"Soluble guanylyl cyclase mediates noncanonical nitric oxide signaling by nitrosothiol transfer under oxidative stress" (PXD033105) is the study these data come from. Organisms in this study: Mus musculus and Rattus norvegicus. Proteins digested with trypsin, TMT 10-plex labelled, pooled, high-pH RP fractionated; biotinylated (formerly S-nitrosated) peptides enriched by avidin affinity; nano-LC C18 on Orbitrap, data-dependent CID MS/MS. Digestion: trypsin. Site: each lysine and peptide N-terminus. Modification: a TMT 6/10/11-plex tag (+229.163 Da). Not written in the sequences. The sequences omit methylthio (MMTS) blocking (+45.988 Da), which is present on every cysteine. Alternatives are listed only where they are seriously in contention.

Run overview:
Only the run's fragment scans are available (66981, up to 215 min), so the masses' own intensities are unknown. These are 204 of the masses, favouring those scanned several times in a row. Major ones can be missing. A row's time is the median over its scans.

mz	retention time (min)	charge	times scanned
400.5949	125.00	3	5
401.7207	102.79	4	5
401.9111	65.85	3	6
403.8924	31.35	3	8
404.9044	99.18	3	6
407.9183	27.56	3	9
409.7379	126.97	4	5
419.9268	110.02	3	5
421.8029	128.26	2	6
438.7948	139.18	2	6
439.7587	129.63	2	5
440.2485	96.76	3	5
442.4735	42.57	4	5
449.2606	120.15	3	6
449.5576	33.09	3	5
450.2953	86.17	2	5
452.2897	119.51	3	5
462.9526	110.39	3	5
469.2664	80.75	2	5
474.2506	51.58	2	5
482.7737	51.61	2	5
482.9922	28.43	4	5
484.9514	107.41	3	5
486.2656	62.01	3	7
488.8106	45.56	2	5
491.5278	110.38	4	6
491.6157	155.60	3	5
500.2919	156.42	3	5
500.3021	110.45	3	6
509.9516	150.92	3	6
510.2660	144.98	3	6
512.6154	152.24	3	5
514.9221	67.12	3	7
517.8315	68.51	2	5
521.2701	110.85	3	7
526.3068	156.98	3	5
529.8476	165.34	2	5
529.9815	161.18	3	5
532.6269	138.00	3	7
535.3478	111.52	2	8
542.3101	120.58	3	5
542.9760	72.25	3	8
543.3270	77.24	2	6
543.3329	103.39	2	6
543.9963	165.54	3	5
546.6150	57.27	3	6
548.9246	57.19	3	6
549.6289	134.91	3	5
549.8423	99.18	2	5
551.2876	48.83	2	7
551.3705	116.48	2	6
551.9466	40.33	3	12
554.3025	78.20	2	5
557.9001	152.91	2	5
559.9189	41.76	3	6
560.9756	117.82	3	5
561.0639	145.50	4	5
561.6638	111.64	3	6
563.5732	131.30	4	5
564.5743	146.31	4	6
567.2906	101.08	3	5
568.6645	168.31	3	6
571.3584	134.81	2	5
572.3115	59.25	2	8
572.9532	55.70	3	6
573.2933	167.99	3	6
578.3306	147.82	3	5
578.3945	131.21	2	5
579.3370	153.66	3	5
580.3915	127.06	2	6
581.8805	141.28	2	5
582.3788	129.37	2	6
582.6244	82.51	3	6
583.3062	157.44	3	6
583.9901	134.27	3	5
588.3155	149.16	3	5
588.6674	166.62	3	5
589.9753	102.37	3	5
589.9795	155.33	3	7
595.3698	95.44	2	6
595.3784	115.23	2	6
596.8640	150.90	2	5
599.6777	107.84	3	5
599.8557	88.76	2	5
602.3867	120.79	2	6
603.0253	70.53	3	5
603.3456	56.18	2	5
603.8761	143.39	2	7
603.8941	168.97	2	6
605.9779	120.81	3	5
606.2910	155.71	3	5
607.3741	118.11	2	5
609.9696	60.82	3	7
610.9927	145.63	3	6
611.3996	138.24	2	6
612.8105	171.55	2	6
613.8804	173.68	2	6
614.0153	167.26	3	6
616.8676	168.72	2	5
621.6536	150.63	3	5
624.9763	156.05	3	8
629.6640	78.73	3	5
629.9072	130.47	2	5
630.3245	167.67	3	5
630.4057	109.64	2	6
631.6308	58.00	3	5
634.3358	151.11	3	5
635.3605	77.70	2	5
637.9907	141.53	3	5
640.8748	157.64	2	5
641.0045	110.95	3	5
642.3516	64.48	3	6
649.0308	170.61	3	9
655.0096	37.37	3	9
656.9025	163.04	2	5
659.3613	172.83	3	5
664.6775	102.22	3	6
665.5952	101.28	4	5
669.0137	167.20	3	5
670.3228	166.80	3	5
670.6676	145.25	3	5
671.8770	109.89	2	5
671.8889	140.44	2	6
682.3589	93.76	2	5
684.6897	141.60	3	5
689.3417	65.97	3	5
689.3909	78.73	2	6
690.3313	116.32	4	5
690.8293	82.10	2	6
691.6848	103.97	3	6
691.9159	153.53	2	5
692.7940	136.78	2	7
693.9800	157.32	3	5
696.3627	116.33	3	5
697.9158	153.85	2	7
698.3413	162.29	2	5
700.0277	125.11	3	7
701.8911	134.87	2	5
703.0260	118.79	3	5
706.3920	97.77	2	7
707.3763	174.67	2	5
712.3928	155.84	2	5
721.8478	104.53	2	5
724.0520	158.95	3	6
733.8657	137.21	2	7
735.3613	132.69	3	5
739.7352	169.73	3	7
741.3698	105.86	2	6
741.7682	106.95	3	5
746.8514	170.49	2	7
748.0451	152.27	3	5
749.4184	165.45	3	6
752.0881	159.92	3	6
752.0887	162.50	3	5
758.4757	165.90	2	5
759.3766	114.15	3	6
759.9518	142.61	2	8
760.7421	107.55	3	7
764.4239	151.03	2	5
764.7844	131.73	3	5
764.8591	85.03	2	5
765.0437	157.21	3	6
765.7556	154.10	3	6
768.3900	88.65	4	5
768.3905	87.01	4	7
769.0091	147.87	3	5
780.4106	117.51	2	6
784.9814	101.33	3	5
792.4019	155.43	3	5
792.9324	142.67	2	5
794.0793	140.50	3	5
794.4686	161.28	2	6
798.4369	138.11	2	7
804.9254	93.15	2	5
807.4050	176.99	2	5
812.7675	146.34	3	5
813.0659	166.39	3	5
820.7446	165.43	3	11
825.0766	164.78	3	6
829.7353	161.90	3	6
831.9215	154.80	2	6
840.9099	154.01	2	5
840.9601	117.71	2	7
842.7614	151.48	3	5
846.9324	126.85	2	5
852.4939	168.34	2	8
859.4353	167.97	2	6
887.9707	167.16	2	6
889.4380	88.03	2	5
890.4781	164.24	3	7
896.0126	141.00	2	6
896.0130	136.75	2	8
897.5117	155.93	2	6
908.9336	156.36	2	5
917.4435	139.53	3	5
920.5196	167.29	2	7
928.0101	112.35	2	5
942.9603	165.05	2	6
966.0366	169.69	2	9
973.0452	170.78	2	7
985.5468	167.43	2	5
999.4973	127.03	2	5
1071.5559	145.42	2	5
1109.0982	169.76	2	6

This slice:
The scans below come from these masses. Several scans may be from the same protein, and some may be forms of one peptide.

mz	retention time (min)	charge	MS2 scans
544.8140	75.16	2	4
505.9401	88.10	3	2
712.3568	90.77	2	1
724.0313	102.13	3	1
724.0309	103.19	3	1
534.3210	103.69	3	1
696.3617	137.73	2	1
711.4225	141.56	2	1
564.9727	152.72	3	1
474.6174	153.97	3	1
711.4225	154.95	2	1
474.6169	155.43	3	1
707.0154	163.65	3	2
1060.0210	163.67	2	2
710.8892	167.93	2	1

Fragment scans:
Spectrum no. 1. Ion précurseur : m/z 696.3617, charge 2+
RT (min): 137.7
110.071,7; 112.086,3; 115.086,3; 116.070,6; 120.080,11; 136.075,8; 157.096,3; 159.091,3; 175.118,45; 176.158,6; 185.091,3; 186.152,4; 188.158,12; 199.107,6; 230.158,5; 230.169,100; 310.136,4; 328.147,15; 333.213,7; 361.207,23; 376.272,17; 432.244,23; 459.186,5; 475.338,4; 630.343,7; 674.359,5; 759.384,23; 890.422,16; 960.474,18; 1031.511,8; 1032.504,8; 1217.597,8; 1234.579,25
Leading candidate: MAPTEMVLDR
ID confidence: likely, 70%
Other contenders: MAPTEMVIDR (unlikely, 30%)
The I/L forms fit the peaks equally well.
Protein: Plasminogen activator inhibitor 1 (Serpine1, P20961, Rattus norvegicus)
Fragments explained for the first candidate: immonium R-NH3 = 112.09; y1+ = 175.12; int PT = 199.11; intact tag = 230.17; int PTE-H2O = 310.14; int PTE = 328.15; a1+ = 333.21; b1+ = 361.21; b2+ = 432.24; int PTEM = 459.19; b4+ = 630.34; b5+ = 759.38; b6+ = 890.42; y8+ = 960.47; y9+ = 1031.51; b9+ = 1217.60

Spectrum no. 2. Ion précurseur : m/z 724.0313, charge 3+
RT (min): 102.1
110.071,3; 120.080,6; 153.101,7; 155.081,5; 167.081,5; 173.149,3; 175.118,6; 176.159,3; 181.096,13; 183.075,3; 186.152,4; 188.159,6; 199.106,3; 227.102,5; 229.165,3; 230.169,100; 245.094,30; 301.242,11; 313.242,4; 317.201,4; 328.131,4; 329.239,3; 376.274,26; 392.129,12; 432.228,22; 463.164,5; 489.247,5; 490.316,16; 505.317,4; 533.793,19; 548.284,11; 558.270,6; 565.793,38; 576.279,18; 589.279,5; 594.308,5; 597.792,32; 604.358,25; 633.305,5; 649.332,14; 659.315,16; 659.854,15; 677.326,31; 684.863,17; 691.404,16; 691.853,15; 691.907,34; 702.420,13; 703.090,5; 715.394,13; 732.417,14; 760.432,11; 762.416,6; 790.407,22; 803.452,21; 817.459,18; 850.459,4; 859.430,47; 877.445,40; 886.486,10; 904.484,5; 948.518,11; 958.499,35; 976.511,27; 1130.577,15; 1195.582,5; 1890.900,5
Leading candidate: SDGSTISVPM[+15.9949]M[+15.9949]AQNNK
ID confidence: confident, 99%
Protein: Plasminogen activator inhibitor 1 (Serpine1, P20961, Rattus norvegicus)
Peaks accounted for: intact tag = 230.17; int PM[+15.9949] = 245.09; b1+ = 317.20; y1+ = 376.27; int PM[+15.9949]M[+15.9949] = 392.13; b2+ = 432.23; int PM[+15.9949]M[+15.9949]A = 463.16; b3+ = 489.25; y2+ = 490.32; a4+ = 548.28; b4-H2O+ = 558.27; y8-CH4SO++ = 565.79; b4+ = 576.28; y8-NH3++ = 589.28; y8++ = 597.79; y3+ = 604.36; a5+ = 649.33; b5-H2O+ = 659.32; b5+ = 677.33; y4-NH3+ = 715.39; y4+ = 732.42; a6+ = 762.42; b6+ = 790.41; y5+ = 803.45; b7-H2O+ = 859.43; b7+ = 877.45; y6-CH4SO+ = 886.49; a8+ = 948.52; b8-H2O+ = 958.50; b8+ = 976.51; y8-CH4SO+ = 1130.58

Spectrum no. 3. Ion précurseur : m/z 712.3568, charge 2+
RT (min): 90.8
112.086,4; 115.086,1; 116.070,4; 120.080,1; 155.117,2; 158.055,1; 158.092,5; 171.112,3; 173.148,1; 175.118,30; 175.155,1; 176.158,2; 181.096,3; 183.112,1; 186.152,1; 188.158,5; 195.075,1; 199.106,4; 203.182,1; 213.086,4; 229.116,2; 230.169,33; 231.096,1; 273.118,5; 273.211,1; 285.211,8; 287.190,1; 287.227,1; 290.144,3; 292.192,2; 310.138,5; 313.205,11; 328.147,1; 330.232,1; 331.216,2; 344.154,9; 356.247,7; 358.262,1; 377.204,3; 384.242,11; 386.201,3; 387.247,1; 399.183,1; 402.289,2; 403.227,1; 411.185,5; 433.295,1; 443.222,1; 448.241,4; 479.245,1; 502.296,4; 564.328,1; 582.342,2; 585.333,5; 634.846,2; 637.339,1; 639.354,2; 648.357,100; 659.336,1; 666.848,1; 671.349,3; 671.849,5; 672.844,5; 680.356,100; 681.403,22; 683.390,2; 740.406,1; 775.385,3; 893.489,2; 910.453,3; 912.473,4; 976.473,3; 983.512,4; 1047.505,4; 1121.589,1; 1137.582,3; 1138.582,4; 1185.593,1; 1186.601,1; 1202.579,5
Leading candidate: M[+15.9949]APTEM[+15.9949]VLDR
ID confidence: possible, 60%
Other contenders: M[+15.9949]APTEM[+15.9949]VIDR (unlikely, 30%)
The I/L forms fit the peaks equally well.
Protein: Plasminogen activator inhibitor 1 (Serpine1, P20961, Rattus norvegicus)
Fragments explained for the first candidate: immonium R-NH3 = 112.09; y1-NH3+ = 158.09; y1+ = 175.12; intact tag = 230.17; y2-NH3+ = 273.12; y2+ = 290.14; b1+ = 377.20; b2-CH4SO+ = 384.24; y3-NH3+ = 386.20; y3+ = 403.23; b2+ = 448.24; y4+ = 502.30; b4-CH4SO+ = 582.34; y5-CH4SO+ = 585.33; precursor-CH4SO++ = 680.36; b5+ = 775.39; y8-CH4SO+ = 912.47; y8+ = 976.47; y9-CH4SO+ = 983.51; y9+ = 1047.51; b9-CH4SO+ = 1185.59; b9-CH4SO+ isotope = 1186.60

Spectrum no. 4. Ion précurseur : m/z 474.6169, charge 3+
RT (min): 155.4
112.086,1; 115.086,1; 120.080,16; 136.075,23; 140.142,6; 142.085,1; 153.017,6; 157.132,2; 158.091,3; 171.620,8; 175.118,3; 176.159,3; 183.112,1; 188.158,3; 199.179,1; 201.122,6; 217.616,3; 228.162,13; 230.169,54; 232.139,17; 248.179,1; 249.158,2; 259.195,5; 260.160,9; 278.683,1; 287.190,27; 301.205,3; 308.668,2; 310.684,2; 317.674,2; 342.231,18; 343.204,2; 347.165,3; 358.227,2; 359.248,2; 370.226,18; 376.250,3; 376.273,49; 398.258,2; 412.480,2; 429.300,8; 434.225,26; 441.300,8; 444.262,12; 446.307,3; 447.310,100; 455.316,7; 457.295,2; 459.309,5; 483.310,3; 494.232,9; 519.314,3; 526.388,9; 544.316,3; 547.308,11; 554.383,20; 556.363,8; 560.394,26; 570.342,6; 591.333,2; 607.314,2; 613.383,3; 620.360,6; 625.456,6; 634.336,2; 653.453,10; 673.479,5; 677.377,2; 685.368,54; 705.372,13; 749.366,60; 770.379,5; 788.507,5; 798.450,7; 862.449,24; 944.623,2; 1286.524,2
Leading candidate: GM[+15.9949]ISDLLAK
ID confidence: confident, 99%
Protein: Plasminogen activator inhibitor 1 (Serpine1, P20961, Rattus norvegicus)
Peaks accounted for: int IS-H2O = 183.11; int IS = 201.12; intact tag = 230.17; a1+ = 259.20; b1+ = 287.19; y1-NH3+ = 359.25; b2-CH4SO+ = 370.23; y1+ = 376.27; y2-H2O+ = 429.30; b2+ = 434.23; y2+ = 447.31; b3-CH4SO+ = 483.31; a3+ = 519.31; b3+ = 547.31; y3+ = 560.39; b4-CH4SO+ = 570.34; b4+ = 634.34; y4+ = 673.48; b5-CH4SO+ = 685.37; b5+ = 749.37; y5+ = 788.51; b6-CH4SO+ = 798.45; b6+ = 862.45

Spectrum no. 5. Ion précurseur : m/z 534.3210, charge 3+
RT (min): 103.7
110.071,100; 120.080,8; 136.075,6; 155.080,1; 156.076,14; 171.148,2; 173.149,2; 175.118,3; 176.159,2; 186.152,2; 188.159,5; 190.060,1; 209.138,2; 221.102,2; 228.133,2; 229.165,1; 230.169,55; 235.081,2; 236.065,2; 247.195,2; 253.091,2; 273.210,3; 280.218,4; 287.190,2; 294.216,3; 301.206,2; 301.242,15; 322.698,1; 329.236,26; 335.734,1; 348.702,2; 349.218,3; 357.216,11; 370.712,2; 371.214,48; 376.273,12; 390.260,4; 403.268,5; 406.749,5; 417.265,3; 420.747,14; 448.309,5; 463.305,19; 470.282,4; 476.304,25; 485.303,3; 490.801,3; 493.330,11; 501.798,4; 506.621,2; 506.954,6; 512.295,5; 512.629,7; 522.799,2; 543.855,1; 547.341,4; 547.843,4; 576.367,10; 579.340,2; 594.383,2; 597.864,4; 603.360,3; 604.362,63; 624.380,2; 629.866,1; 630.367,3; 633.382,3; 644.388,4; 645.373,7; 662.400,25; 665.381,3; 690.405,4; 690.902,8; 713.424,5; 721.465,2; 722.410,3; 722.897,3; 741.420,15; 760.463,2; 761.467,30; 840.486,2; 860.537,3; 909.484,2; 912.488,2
Leading candidate: VFQHVVQASK
ID confidence: confident, 99%
Protein: Plasminogen activator inhibitor 1 (Serpine1, P20961, Rattus norvegicus)
Peaks accounted for: immonium H = 110.07; immonium F = 120.08; int VQ = 228.13; intact tag = 230.17; a1+ = 301.24; y4-H2O++ = 322.70; b1+ = 329.24; b4++ = 371.21; y1+ = 376.27; b5++ = 420.75; a2+ = 448.31; y2+ = 463.31; b6++ = 470.28; b2+ = 476.30; a3+ = 576.37; b3+ = 604.36; y4-H2O+ = 644.39; y4-NH3+ = 645.37; y4+ = 662.40; a4+ = 713.42; b4+ = 741.42; y5+ = 761.47; b5+ = 840.49; y6+ = 860.54

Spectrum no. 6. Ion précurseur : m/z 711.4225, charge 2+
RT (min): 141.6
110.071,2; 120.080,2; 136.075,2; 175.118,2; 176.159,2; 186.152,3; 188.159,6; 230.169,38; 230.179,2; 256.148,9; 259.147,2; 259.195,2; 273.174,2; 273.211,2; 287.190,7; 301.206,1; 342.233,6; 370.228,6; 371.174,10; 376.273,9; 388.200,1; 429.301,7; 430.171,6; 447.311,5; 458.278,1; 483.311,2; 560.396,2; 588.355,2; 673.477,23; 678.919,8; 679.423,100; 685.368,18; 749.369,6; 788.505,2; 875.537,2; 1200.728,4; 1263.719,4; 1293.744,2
The same neutral mass as scan 4, at another charge, but 14 min earlier. Recurring here: that scan's b1+, b5+, y1+, y2+, y3+, y4+ and y5+.
Leading candidate: GM[+15.9949]ISDLLAK
ID confidence: confident, 99%
Protein: Plasminogen activator inhibitor 1 (Serpine1, P20961, Rattus norvegicus)
Peaks accounted for: intact tag = 230.17; a1+ = 259.20; b1+ = 287.19; b2-CH4SO+ = 370.23; y1+ = 376.27; y2-H2O+ = 429.30; y2+ = 447.31; b3-CH4SO+ = 483.31; y3+ = 560.40; y4+ = 673.48; precursor-CH4SO++ = 679.42; b5-CH4SO+ = 685.37; b5+ = 749.37; y5+ = 788.51; y6+ = 875.54

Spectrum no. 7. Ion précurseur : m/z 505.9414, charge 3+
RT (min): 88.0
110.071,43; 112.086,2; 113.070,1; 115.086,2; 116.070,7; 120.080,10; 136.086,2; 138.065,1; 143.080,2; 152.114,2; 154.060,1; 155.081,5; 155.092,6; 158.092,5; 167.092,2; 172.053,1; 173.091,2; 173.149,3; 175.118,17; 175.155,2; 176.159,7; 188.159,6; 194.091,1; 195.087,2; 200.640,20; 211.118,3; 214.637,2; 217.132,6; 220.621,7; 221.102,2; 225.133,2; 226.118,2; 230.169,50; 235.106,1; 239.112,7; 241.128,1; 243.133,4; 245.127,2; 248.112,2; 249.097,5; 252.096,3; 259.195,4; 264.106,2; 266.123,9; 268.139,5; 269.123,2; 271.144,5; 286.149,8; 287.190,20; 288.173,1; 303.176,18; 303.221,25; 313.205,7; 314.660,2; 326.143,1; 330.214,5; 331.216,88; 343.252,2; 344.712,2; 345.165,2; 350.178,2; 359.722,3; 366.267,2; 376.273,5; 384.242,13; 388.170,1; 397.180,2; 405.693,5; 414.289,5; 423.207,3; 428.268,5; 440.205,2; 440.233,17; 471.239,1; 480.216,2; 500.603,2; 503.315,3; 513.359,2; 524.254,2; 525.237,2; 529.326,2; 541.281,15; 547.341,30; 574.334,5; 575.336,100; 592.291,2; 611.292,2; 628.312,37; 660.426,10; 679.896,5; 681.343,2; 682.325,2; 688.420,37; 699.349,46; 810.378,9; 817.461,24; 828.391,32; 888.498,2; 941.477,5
Leading candidate: TPFLEASTHQR
ID confidence: confident, 99%
Protein: Plasminogen activator inhibitor 1 (Serpine1, P20961, Rattus norvegicus)
Peaks accounted for: immonium H = 110.07; immonium R-NH3 = 112.09; immonium F = 120.08; y1-NH3+ = 158.09; y1+ = 175.12; int TH-CO = 211.12; int PF-CO = 217.13; y3++ = 220.62; int TH-H2O = 221.10; intact tag = 230.17; int TH = 239.11; int LE = 243.13; int PF = 245.13; int HQ = 266.12; y4++ = 271.14; y2-NH3+ = 286.15; y2+ = 303.18; a1+ = 303.22; y5++ = 314.66; int STH = 326.14; b1+ = 331.22; y6++ = 350.18; int ASTH = 397.18; y7-H2O++ = 405.69; y3-NH3+ = 423.21; b2+ = 428.27; y3+ = 440.23; y8++ = 471.24; y4-NH3+ = 524.25; y4+ = 541.28; a3+ = 547.34; b3+ = 575.34; y5-NH3+ = 611.29; y5+ = 628.31; a4+ = 660.43; y6-H2O+ = 681.34; y6-NH3+ = 682.33; b4+ = 688.42; y6+ = 699.35; y7-H2O+ = 810.38; b5+ = 817.46; y7+ = 828.39; b6+ = 888.50; y8+ = 941.48

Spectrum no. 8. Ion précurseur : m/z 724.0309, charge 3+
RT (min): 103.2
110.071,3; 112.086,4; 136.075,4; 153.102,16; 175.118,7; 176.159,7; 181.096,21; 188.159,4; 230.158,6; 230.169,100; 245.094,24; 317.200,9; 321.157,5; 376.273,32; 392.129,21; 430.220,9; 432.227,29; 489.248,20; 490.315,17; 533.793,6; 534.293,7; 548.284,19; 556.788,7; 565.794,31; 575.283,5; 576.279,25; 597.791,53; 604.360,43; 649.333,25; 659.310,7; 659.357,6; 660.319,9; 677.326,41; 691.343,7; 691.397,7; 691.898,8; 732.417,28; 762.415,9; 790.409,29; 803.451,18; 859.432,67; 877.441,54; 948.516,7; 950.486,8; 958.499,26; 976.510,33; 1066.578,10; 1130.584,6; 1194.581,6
Same precursor as scan 2. Shared peaks include scan 2's b7+, b8+, y1+, y2+, y3+, y4+, y5+ and y8++.
Leading candidate: SDGSTISVPM[+15.9949]M[+15.9949]AQNNK
ID confidence: confident, 99%
Protein: Plasminogen activator inhibitor 1 (Serpine1, P20961, Rattus norvegicus)
Peaks accounted for: intact tag = 230.17; int PM[+15.9949] = 245.09; b1+ = 317.20; y1+ = 376.27; int PM[+15.9949]M[+15.9949] = 392.13; b2+ = 432.23; b3+ = 489.25; y2+ = 490.32; a4+ = 548.28; y8-CH4SO++ = 565.79; b4+ = 576.28; y8++ = 597.79; y3+ = 604.36; a5+ = 649.33; b5-H2O+ = 659.31; b5+ = 677.33; y4+ = 732.42; a6+ = 762.42; b6+ = 790.41; y5+ = 803.45; b7-H2O+ = 859.43; b7+ = 877.44; a8+ = 948.52; y6+ = 950.49; b8-H2O+ = 958.50; b8+ = 976.51; y8+ = 1194.58

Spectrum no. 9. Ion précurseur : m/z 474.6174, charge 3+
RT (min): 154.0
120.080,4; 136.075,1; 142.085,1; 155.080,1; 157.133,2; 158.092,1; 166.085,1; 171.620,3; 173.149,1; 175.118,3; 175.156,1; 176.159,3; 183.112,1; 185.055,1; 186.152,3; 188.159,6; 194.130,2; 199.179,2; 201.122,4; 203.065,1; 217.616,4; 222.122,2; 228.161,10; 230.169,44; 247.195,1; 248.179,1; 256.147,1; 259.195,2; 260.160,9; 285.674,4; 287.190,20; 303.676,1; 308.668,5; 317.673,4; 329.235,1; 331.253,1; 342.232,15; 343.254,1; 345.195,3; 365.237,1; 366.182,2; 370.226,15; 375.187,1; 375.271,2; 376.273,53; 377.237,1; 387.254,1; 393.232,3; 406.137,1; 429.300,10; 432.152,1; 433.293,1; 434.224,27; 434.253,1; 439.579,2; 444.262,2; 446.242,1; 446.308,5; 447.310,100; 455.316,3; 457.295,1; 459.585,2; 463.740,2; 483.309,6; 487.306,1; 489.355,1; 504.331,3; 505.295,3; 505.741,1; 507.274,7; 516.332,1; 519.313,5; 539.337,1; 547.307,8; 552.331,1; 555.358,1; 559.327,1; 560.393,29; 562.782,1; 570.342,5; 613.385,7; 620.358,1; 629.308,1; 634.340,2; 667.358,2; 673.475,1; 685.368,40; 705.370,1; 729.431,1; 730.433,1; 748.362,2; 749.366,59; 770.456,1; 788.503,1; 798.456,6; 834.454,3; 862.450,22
The same neutral mass as scan 6, in a different charge state, but 12 min later. The peaks in common include scan 6's b1+, b5+, y1+, y2+, y3+, y4+ and y5+.
Leading candidate: GM[+15.9949]ISDLLAK
ID confidence: confident, 99%
Protein: Plasminogen activator inhibitor 1 (Serpine1, P20961, Rattus norvegicus)
Peaks accounted for: int IS-H2O = 183.11; int SD-H2O = 185.06; int IS = 201.12; int SD = 203.07; intact tag = 230.17; a1+ = 259.20; b1+ = 287.19; b2-CH4SO+ = 370.23; y1+ = 376.27; y2-H2O+ = 429.30; b2+ = 434.22; y2+ = 447.31; b3-CH4SO+ = 483.31; a3+ = 519.31; b3+ = 547.31; y8-H2O++ = 559.33; y3+ = 560.39; b4-CH4SO+ = 570.34; b4+ = 634.34; y4+ = 673.48; b5-CH4SO+ = 685.37; b5+ = 749.37; y5+ = 788.50; b6-CH4SO+ = 798.46; a6+ = 834.45; b6+ = 862.45

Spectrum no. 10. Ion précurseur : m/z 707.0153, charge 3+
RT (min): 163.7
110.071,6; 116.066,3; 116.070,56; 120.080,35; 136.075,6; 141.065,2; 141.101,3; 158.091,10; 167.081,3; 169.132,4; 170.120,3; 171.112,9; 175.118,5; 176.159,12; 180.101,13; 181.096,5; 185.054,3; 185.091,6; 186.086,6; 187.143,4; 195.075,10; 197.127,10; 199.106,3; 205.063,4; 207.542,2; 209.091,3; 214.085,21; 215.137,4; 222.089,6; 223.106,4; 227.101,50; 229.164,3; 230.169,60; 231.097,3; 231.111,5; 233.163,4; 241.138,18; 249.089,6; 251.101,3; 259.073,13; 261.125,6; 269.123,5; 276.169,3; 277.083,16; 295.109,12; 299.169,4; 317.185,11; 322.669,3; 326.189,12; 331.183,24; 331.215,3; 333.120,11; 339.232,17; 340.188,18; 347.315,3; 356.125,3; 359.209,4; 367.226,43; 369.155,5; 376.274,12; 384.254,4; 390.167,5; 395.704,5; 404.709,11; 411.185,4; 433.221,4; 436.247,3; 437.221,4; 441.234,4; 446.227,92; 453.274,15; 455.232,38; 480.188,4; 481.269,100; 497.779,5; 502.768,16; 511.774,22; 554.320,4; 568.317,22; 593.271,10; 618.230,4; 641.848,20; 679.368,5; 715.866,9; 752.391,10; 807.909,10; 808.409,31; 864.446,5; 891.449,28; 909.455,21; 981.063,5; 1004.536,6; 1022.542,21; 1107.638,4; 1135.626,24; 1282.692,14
Leading candidate: HNPTETILFM[+15.9949]GQLM[+15.9949]EP
ID confidence: confident, 99%
Protein: Plasminogen activator inhibitor 1 (Serpine1, P20961, Rattus norvegicus)
Peaks accounted for: immonium H = 110.07; y1+ = 116.07; immonium F = 120.08; int GQ-CO = 158.09; int PT-CO = 171.11; int PT-H2O = 181.10; int GQ = 186.09; int TI-CO = 187.14; int TI-H2O = 197.13; int PT = 199.11; int M[+15.9949]G = 205.06; int TI = 215.14; y2-H2O+ = 227.10; intact tag = 230.17; int TE = 231.10; b2++ = 241.14; int M[+15.9949]E-CO = 249.09; int M[+15.9949]E-H2O = 259.07; int LM[+15.9949] = 261.13; int M[+15.9949]E = 277.08; int FM[+15.9949] = 295.11; int GQL = 299.17; b4-H2O++ = 331.18; int M[+15.9949]GQ = 333.12; a1+ = 339.23; b4++ = 340.19; b1+ = 367.23; int LM[+15.9949]E = 390.17; b5-H2O++ = 395.70; b5++ = 404.71; y4-CH4SO+ = 441.23; b6-H2O++ = 446.23; a2+ = 453.27; b6++ = 455.23; int FM[+15.9949]GQ = 480.19; b2+ = 481.27; b7-H2O++ = 502.77; b7++ = 511.77; b8++ = 568.32; b9++ = 641.85; b4+ = 679.37; b12++ = 807.91; b5+ = 808.41; b13++ = 864.45; b6-H2O+ = 891.45; b6+ = 909.46; b7-H2O+ = 1004.54; b7+ = 1022.54; b8+ = 1135.63; b9+ = 1282.69

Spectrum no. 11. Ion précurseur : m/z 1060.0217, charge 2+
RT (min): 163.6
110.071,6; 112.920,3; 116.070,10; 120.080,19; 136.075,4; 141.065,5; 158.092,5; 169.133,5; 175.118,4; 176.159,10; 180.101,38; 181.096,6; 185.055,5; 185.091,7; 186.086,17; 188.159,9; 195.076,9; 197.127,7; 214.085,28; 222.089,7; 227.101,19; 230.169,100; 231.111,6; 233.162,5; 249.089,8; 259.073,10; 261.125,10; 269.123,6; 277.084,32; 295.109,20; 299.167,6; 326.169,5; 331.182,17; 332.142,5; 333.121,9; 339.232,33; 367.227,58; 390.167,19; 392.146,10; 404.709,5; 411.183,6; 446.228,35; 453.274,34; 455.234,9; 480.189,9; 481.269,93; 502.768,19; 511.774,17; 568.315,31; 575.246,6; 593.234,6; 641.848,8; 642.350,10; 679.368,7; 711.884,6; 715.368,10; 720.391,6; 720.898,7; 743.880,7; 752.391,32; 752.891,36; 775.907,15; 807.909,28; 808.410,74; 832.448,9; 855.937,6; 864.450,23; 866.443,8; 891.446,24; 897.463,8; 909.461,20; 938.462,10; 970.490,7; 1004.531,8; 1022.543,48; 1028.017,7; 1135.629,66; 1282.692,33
The same neutral mass as scan 10, in a different charge state and at about the same time. Shared peaks include scan 10's b7+, b8+, b8++, b9+, b9++, b12++, b13++ and y1+.
Leading candidate: HNPTETILFM[+15.9949]GQLM[+15.9949]EP
ID confidence: confident, 99%
Protein: Plasminogen activator inhibitor 1 (Serpine1, P20961, Rattus norvegicus)
Peaks accounted for: immonium H = 110.07; y1+ = 116.07; immonium F = 120.08; int GQ-CO = 158.09; int GQ = 186.09; y2-H2O+ = 227.10; intact tag = 230.17; int M[+15.9949]E-CO = 249.09; int M[+15.9949]E-H2O = 259.07; int LM[+15.9949] = 261.13; int M[+15.9949]E = 277.08; int FM[+15.9949] = 295.11; int GQL = 299.17; int TET = 332.14; int M[+15.9949]GQ = 333.12; a1+ = 339.23; b1+ = 367.23; int LM[+15.9949]E = 390.17; y3+ = 392.15; a2+ = 453.27; int FM[+15.9949]GQ = 480.19; b2+ = 481.27; b8++ = 568.32; b9++ = 641.85; b9++ isotope = 642.35; b4+ = 679.37; b10++ = 715.37; b11++ = 743.88; b12++ = 807.91; b5+ = 808.41; b13-NH3++ = 855.94; b13++ = 864.45; b6-H2O+ = 891.45; b6+ = 909.46; b7-H2O+ = 1004.53; b7+ = 1022.54; precursor-CH4SO++ = 1028.02; b8+ = 1135.63; b9+ = 1282.69

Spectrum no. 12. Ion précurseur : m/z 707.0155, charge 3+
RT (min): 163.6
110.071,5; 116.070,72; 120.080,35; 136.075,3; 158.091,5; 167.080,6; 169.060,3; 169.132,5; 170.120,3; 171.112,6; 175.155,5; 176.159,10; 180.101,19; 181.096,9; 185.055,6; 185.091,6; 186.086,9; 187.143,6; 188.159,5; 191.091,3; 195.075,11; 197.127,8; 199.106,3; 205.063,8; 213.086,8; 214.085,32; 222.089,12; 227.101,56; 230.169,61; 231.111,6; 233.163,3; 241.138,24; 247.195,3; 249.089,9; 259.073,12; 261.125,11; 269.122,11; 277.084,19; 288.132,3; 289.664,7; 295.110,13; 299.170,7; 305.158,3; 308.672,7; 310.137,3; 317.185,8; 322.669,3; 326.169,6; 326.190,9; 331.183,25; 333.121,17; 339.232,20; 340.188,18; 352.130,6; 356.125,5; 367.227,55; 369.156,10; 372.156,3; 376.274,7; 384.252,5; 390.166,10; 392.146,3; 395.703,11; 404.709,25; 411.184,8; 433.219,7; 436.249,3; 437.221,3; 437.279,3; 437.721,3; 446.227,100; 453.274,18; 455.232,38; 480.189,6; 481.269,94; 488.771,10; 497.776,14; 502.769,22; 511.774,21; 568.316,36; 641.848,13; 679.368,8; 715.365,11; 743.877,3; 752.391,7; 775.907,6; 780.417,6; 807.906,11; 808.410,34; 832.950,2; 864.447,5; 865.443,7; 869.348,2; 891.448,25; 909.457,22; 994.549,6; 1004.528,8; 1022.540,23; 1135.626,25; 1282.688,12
Same precursor as scan 10 and at about the same time. Recurring here: that scan's b7++, b8+, b8++, b9+, b9++, b12++, b13++ and y1+.
Leading candidate: HNPTETILFM[+15.9949]GQLM[+15.9949]EP
ID confidence: confident, 99%
Protein: Plasminogen activator inhibitor 1 (Serpine1, P20961, Rattus norvegicus)
Peaks accounted for: immonium H = 110.07; y1+ = 116.07; immonium F = 120.08; int GQ-CO = 158.09; int PT-CO = 171.11; int PT-H2O = 181.10; int GQ = 186.09; int PT = 199.11; int M[+15.9949]G = 205.06; y2-H2O+ = 227.10; intact tag = 230.17; b2++ = 241.14; int M[+15.9949]E-CO = 249.09; int M[+15.9949]E-H2O = 259.07; int LM[+15.9949] = 261.13; int M[+15.9949]E = 277.08; b3++ = 289.66; int FM[+15.9949] = 295.11; int GQL = 299.17; b4-H2O++ = 331.18; int M[+15.9949]GQ = 333.12; a1+ = 339.23; b4++ = 340.19; int FM[+15.9949]G = 352.13; b1+ = 367.23; int LM[+15.9949]E-H2O = 372.16; int LM[+15.9949]E = 390.17; y3+ = 392.15; b5-H2O++ = 395.70; b5++ = 404.71; b6-H2O++ = 446.23; a2+ = 453.27; b6++ = 455.23; int FM[+15.9949]GQ = 480.19; b2+ = 481.27; b7-H2O++ = 502.77; b7++ = 511.77; b8++ = 568.32; b9++ = 641.85; b4+ = 679.37; b10++ = 715.37; b11++ = 743.88; a5+ = 780.42; b12++ = 807.91; b5+ = 808.41; b13++ = 864.45; b6-H2O+ = 891.45; b6+ = 909.46; a7+ = 994.55; b7-H2O+ = 1004.53; b7+ = 1022.54; b8+ = 1135.63; b9+ = 1282.69

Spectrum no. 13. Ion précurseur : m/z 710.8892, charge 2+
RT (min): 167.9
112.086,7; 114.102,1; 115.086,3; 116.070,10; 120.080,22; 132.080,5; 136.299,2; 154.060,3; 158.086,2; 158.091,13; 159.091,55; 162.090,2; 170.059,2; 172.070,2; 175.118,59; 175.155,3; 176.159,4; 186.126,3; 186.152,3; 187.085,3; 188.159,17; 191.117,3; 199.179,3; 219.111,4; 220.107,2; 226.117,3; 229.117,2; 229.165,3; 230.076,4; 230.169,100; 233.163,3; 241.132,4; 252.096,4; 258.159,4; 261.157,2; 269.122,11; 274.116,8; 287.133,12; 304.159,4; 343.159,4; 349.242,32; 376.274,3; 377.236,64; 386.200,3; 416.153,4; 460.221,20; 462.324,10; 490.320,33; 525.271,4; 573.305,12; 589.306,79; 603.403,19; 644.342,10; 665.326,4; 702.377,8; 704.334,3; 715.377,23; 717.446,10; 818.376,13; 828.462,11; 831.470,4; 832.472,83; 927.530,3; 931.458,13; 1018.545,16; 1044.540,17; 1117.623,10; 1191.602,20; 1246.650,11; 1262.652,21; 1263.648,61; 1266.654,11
Leading candidate: FIINDWVER
ID confidence: confident, 99%
Protein: Plasminogen activator inhibitor 1 (Serpine1, P20961, Rattus norvegicus)
Peaks accounted for: immonium R-NH3 = 112.09; immonium F = 120.08; y1-NH3+ = 158.09; immonium W = 159.09; y1+ = 175.12; int VE = 229.12; int ND = 230.08; intact tag = 230.17; y2-NH3+ = 287.13; y2+ = 304.16; int IND = 343.16; a1+ = 349.24; b1+ = 377.24; y3-NH3+ = 386.20; int NDW = 416.15; a2+ = 462.32; b2+ = 490.32; y4+ = 589.31; b3+ = 603.40; precursor-NH3++ = 702.38; y5+ = 704.33; b4+ = 717.45; y6+ = 818.38; b5+ = 832.47; y7+ = 931.46; b6+ = 1018.55; y8+ = 1044.54; b7+ = 1117.62; b8+ = 1246.65

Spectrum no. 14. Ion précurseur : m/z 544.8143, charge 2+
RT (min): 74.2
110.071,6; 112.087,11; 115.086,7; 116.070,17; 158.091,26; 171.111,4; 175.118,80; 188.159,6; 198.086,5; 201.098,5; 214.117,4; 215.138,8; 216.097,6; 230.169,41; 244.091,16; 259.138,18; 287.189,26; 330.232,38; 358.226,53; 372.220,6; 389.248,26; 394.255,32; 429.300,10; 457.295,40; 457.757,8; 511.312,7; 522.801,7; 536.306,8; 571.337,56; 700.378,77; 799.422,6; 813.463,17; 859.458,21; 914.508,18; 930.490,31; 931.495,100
Leading candidate: GAVNELTR
ID confidence: confident, 99%
Protein: Plasminogen activator inhibitor 1 (Serpine1, P20961, Rattus norvegicus)
Peaks accounted for: immonium R-NH3 = 112.09; y1-NH3+ = 158.09; int AV = 171.11; y1+ = 175.12; int VN = 214.12; int LT = 215.14; int NE-CO = 216.10; intact tag = 230.17; int NE = 244.09; y2-NH3+ = 259.14; b1+ = 287.19; a2+ = 330.23; b2+ = 358.23; y3-NH3+ = 372.22; y3+ = 389.25; a3+ = 429.30; b3+ = 457.30; precursor-NH3++ = 536.31; b4+ = 571.34; b5+ = 700.38; b6+ = 813.46; b7+ = 914.51

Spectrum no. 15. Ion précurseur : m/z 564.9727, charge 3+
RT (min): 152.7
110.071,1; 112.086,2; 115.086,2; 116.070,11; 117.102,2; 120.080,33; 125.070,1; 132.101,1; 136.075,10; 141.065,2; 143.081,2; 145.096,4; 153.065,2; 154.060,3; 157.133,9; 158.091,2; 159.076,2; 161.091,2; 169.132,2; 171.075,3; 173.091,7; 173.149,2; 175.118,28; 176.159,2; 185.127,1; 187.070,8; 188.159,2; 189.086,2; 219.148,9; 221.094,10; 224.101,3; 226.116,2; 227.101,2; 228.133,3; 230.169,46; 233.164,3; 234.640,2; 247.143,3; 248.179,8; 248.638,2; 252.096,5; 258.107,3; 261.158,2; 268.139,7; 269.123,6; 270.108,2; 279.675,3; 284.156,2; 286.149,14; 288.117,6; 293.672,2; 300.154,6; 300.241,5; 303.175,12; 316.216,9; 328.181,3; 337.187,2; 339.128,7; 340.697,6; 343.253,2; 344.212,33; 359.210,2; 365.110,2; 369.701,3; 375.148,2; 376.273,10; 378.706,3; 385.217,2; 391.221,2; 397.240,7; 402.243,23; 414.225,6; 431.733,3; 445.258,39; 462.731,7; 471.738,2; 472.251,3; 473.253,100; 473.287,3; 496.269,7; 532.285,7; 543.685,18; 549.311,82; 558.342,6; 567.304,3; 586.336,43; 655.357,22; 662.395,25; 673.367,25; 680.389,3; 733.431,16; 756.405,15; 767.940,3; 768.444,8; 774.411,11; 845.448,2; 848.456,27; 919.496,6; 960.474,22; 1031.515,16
Leading candidate: NEISTADAIFVQR
ID confidence: confident, 99%
Protein: Plasminogen activator inhibitor 1 (Serpine1, P20961, Rattus norvegicus)
Peaks accounted for: immonium R-NH3 = 112.09; immonium F = 120.08; int TA-CO = 145.10; int AI-CO = 157.13; y1-NH3+ = 158.09; int AD-CO = 159.08; int ST-CO = 161.09; int ST-H2O = 171.08; int TA = 173.09; y1+ = 175.12; int AI = 185.13; int AD = 187.07; int ST = 189.09; int FV-CO = 219.15; int VQ = 228.13; intact tag = 230.17; int IF-CO = 233.16; int FV = 247.14; int ADA = 258.11; int IF = 261.16; int TAD-H2O = 270.11; y2-NH3+ = 286.15; int TAD = 288.12; int DAI = 300.15; y2+ = 303.18; a1+ = 316.22; b1+ = 344.21; int STAD = 375.15; y3-NH3+ = 385.22; y3+ = 402.24; a2+ = 445.26; b2+ = 473.25; y4-NH3+ = 532.29; y4+ = 549.31; a3+ = 558.34; b3+ = 586.34; b4-H2O+ = 655.36; y5+ = 662.40; b4+ = 673.37; y6+ = 733.43; b5-H2O+ = 756.41; b5+ = 774.41; b6+ = 845.45; y7+ = 848.46; y8+ = 919.50; b7+ = 960.47; b8+ = 1031.52

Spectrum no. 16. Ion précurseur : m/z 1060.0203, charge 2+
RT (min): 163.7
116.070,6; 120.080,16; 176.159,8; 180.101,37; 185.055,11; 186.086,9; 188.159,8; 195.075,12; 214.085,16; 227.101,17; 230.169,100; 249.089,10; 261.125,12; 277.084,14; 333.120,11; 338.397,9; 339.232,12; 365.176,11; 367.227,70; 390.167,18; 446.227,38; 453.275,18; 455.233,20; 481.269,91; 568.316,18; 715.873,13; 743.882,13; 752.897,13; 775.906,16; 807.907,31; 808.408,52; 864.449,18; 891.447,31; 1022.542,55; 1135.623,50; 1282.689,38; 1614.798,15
Same neutral mass as scan 12, in a different charge state and at about the same time. The peaks in common include scan 12's b7+, b8+, b8++, b9+, b11++, b12++, b13++ and y1+.
Leading candidate: HNPTETILFM[+15.9949]GQLM[+15.9949]EP
ID confidence: confident, 99%
Protein: Plasminogen activator inhibitor 1 (Serpine1, P20961, Rattus norvegicus)
Peaks accounted for: y1+ = 116.07; immonium F = 120.08; int GQ = 186.09; y2-H2O+ = 227.10; intact tag = 230.17; int M[+15.9949]E-CO = 249.09; int LM[+15.9949] = 261.13; int M[+15.9949]E = 277.08; int M[+15.9949]GQ = 333.12; a1+ = 339.23; b1+ = 367.23; int LM[+15.9949]E = 390.17; a2+ = 453.28; b2+ = 481.27; b8++ = 568.32; b11++ = 743.88; b12++ = 807.91; b5+ = 808.41; b13++ = 864.45; b6-H2O+ = 891.45; b7+ = 1022.54; b8+ = 1135.62; b9+ = 1282.69; b12+ = 1614.80

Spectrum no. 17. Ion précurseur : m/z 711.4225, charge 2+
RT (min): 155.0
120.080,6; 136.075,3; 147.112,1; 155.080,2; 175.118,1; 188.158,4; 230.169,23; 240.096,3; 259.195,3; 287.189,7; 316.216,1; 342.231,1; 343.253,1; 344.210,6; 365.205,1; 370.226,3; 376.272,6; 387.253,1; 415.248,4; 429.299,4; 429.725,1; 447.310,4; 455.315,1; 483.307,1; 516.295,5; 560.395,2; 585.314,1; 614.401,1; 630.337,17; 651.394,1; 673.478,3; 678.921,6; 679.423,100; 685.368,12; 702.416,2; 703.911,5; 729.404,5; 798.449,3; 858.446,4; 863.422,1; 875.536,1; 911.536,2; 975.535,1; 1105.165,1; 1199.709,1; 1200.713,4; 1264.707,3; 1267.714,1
The same precursor as scan 6, but 13 min later. Shared peaks include that scan's b1+, y1+, y2+, y3+, y4+ and y6+.
Leading candidate: GM[+15.9949]ISDLLAK
ID confidence: probable, 90%
Protein: Plasminogen activator inhibitor 1 (Serpine1, P20961, Rattus norvegicus)
Peaks accounted for: intact tag = 230.17; a1+ = 259.20; b1+ = 287.19; b2-CH4SO+ = 370.23; y1+ = 376.27; y2-H2O+ = 429.30; y2+ = 447.31; b3-CH4SO+ = 483.31; y3+ = 560.40; y4+ = 673.48; precursor-CH4SO++ = 679.42; b5-CH4SO+ = 685.37; precursor-H2O++ = 702.42; b6-CH4SO+ = 798.45; y6+ = 875.54; b7-CH4SO+ = 911.54; b7+ = 975.54

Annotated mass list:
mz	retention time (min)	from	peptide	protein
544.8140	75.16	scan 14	GAVNELTR	Serpine1
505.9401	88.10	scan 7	TPFLEASTHQR	Serpine1
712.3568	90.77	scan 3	M[+15.9949]APTEM[+15.9949]VLDR (I or L uncertain)	Serpine1
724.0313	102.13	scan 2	SDGSTISVPM[+15.9949]M[+15.9949]AQNNK	Serpine1
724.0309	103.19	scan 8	SDGSTISVPM[+15.9949]M[+15.9949]AQNNK	Serpine1
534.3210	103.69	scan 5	VFQHVVQASK	Serpine1
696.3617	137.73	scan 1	MAPTEMVLDR (I or L uncertain)	Serpine1
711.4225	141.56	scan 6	GM[+15.9949]ISDLLAK	Serpine1
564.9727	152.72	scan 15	NEISTADAIFVQR	Serpine1
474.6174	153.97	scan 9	GM[+15.9949]ISDLLAK	Serpine1
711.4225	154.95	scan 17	GM[+15.9949]ISDLLAK	Serpine1
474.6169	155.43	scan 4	GM[+15.9949]ISDLLAK	Serpine1
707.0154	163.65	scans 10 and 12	HNPTETILFM[+15.9949]GQLM[+15.9949]EP	Serpine1
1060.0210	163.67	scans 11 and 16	HNPTETILFM[+15.9949]GQLM[+15.9949]EP	Serpine1
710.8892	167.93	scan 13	FIINDWVER	Serpine1

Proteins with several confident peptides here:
- Scans 1, 2, 3, 4, 5, 6, 7, 8, 9, 10, 11, 12, 13, 14, 15, 16 and 17: 9 peptides of Plasminogen activator inhibitor 1 (Serpine1, P20961, Rattus norvegicus). These scans cover residues 42-51, 112-124, 157-165, 169-185, 200-210, 215-230, 370-379 and 387-402 of its 402 residues.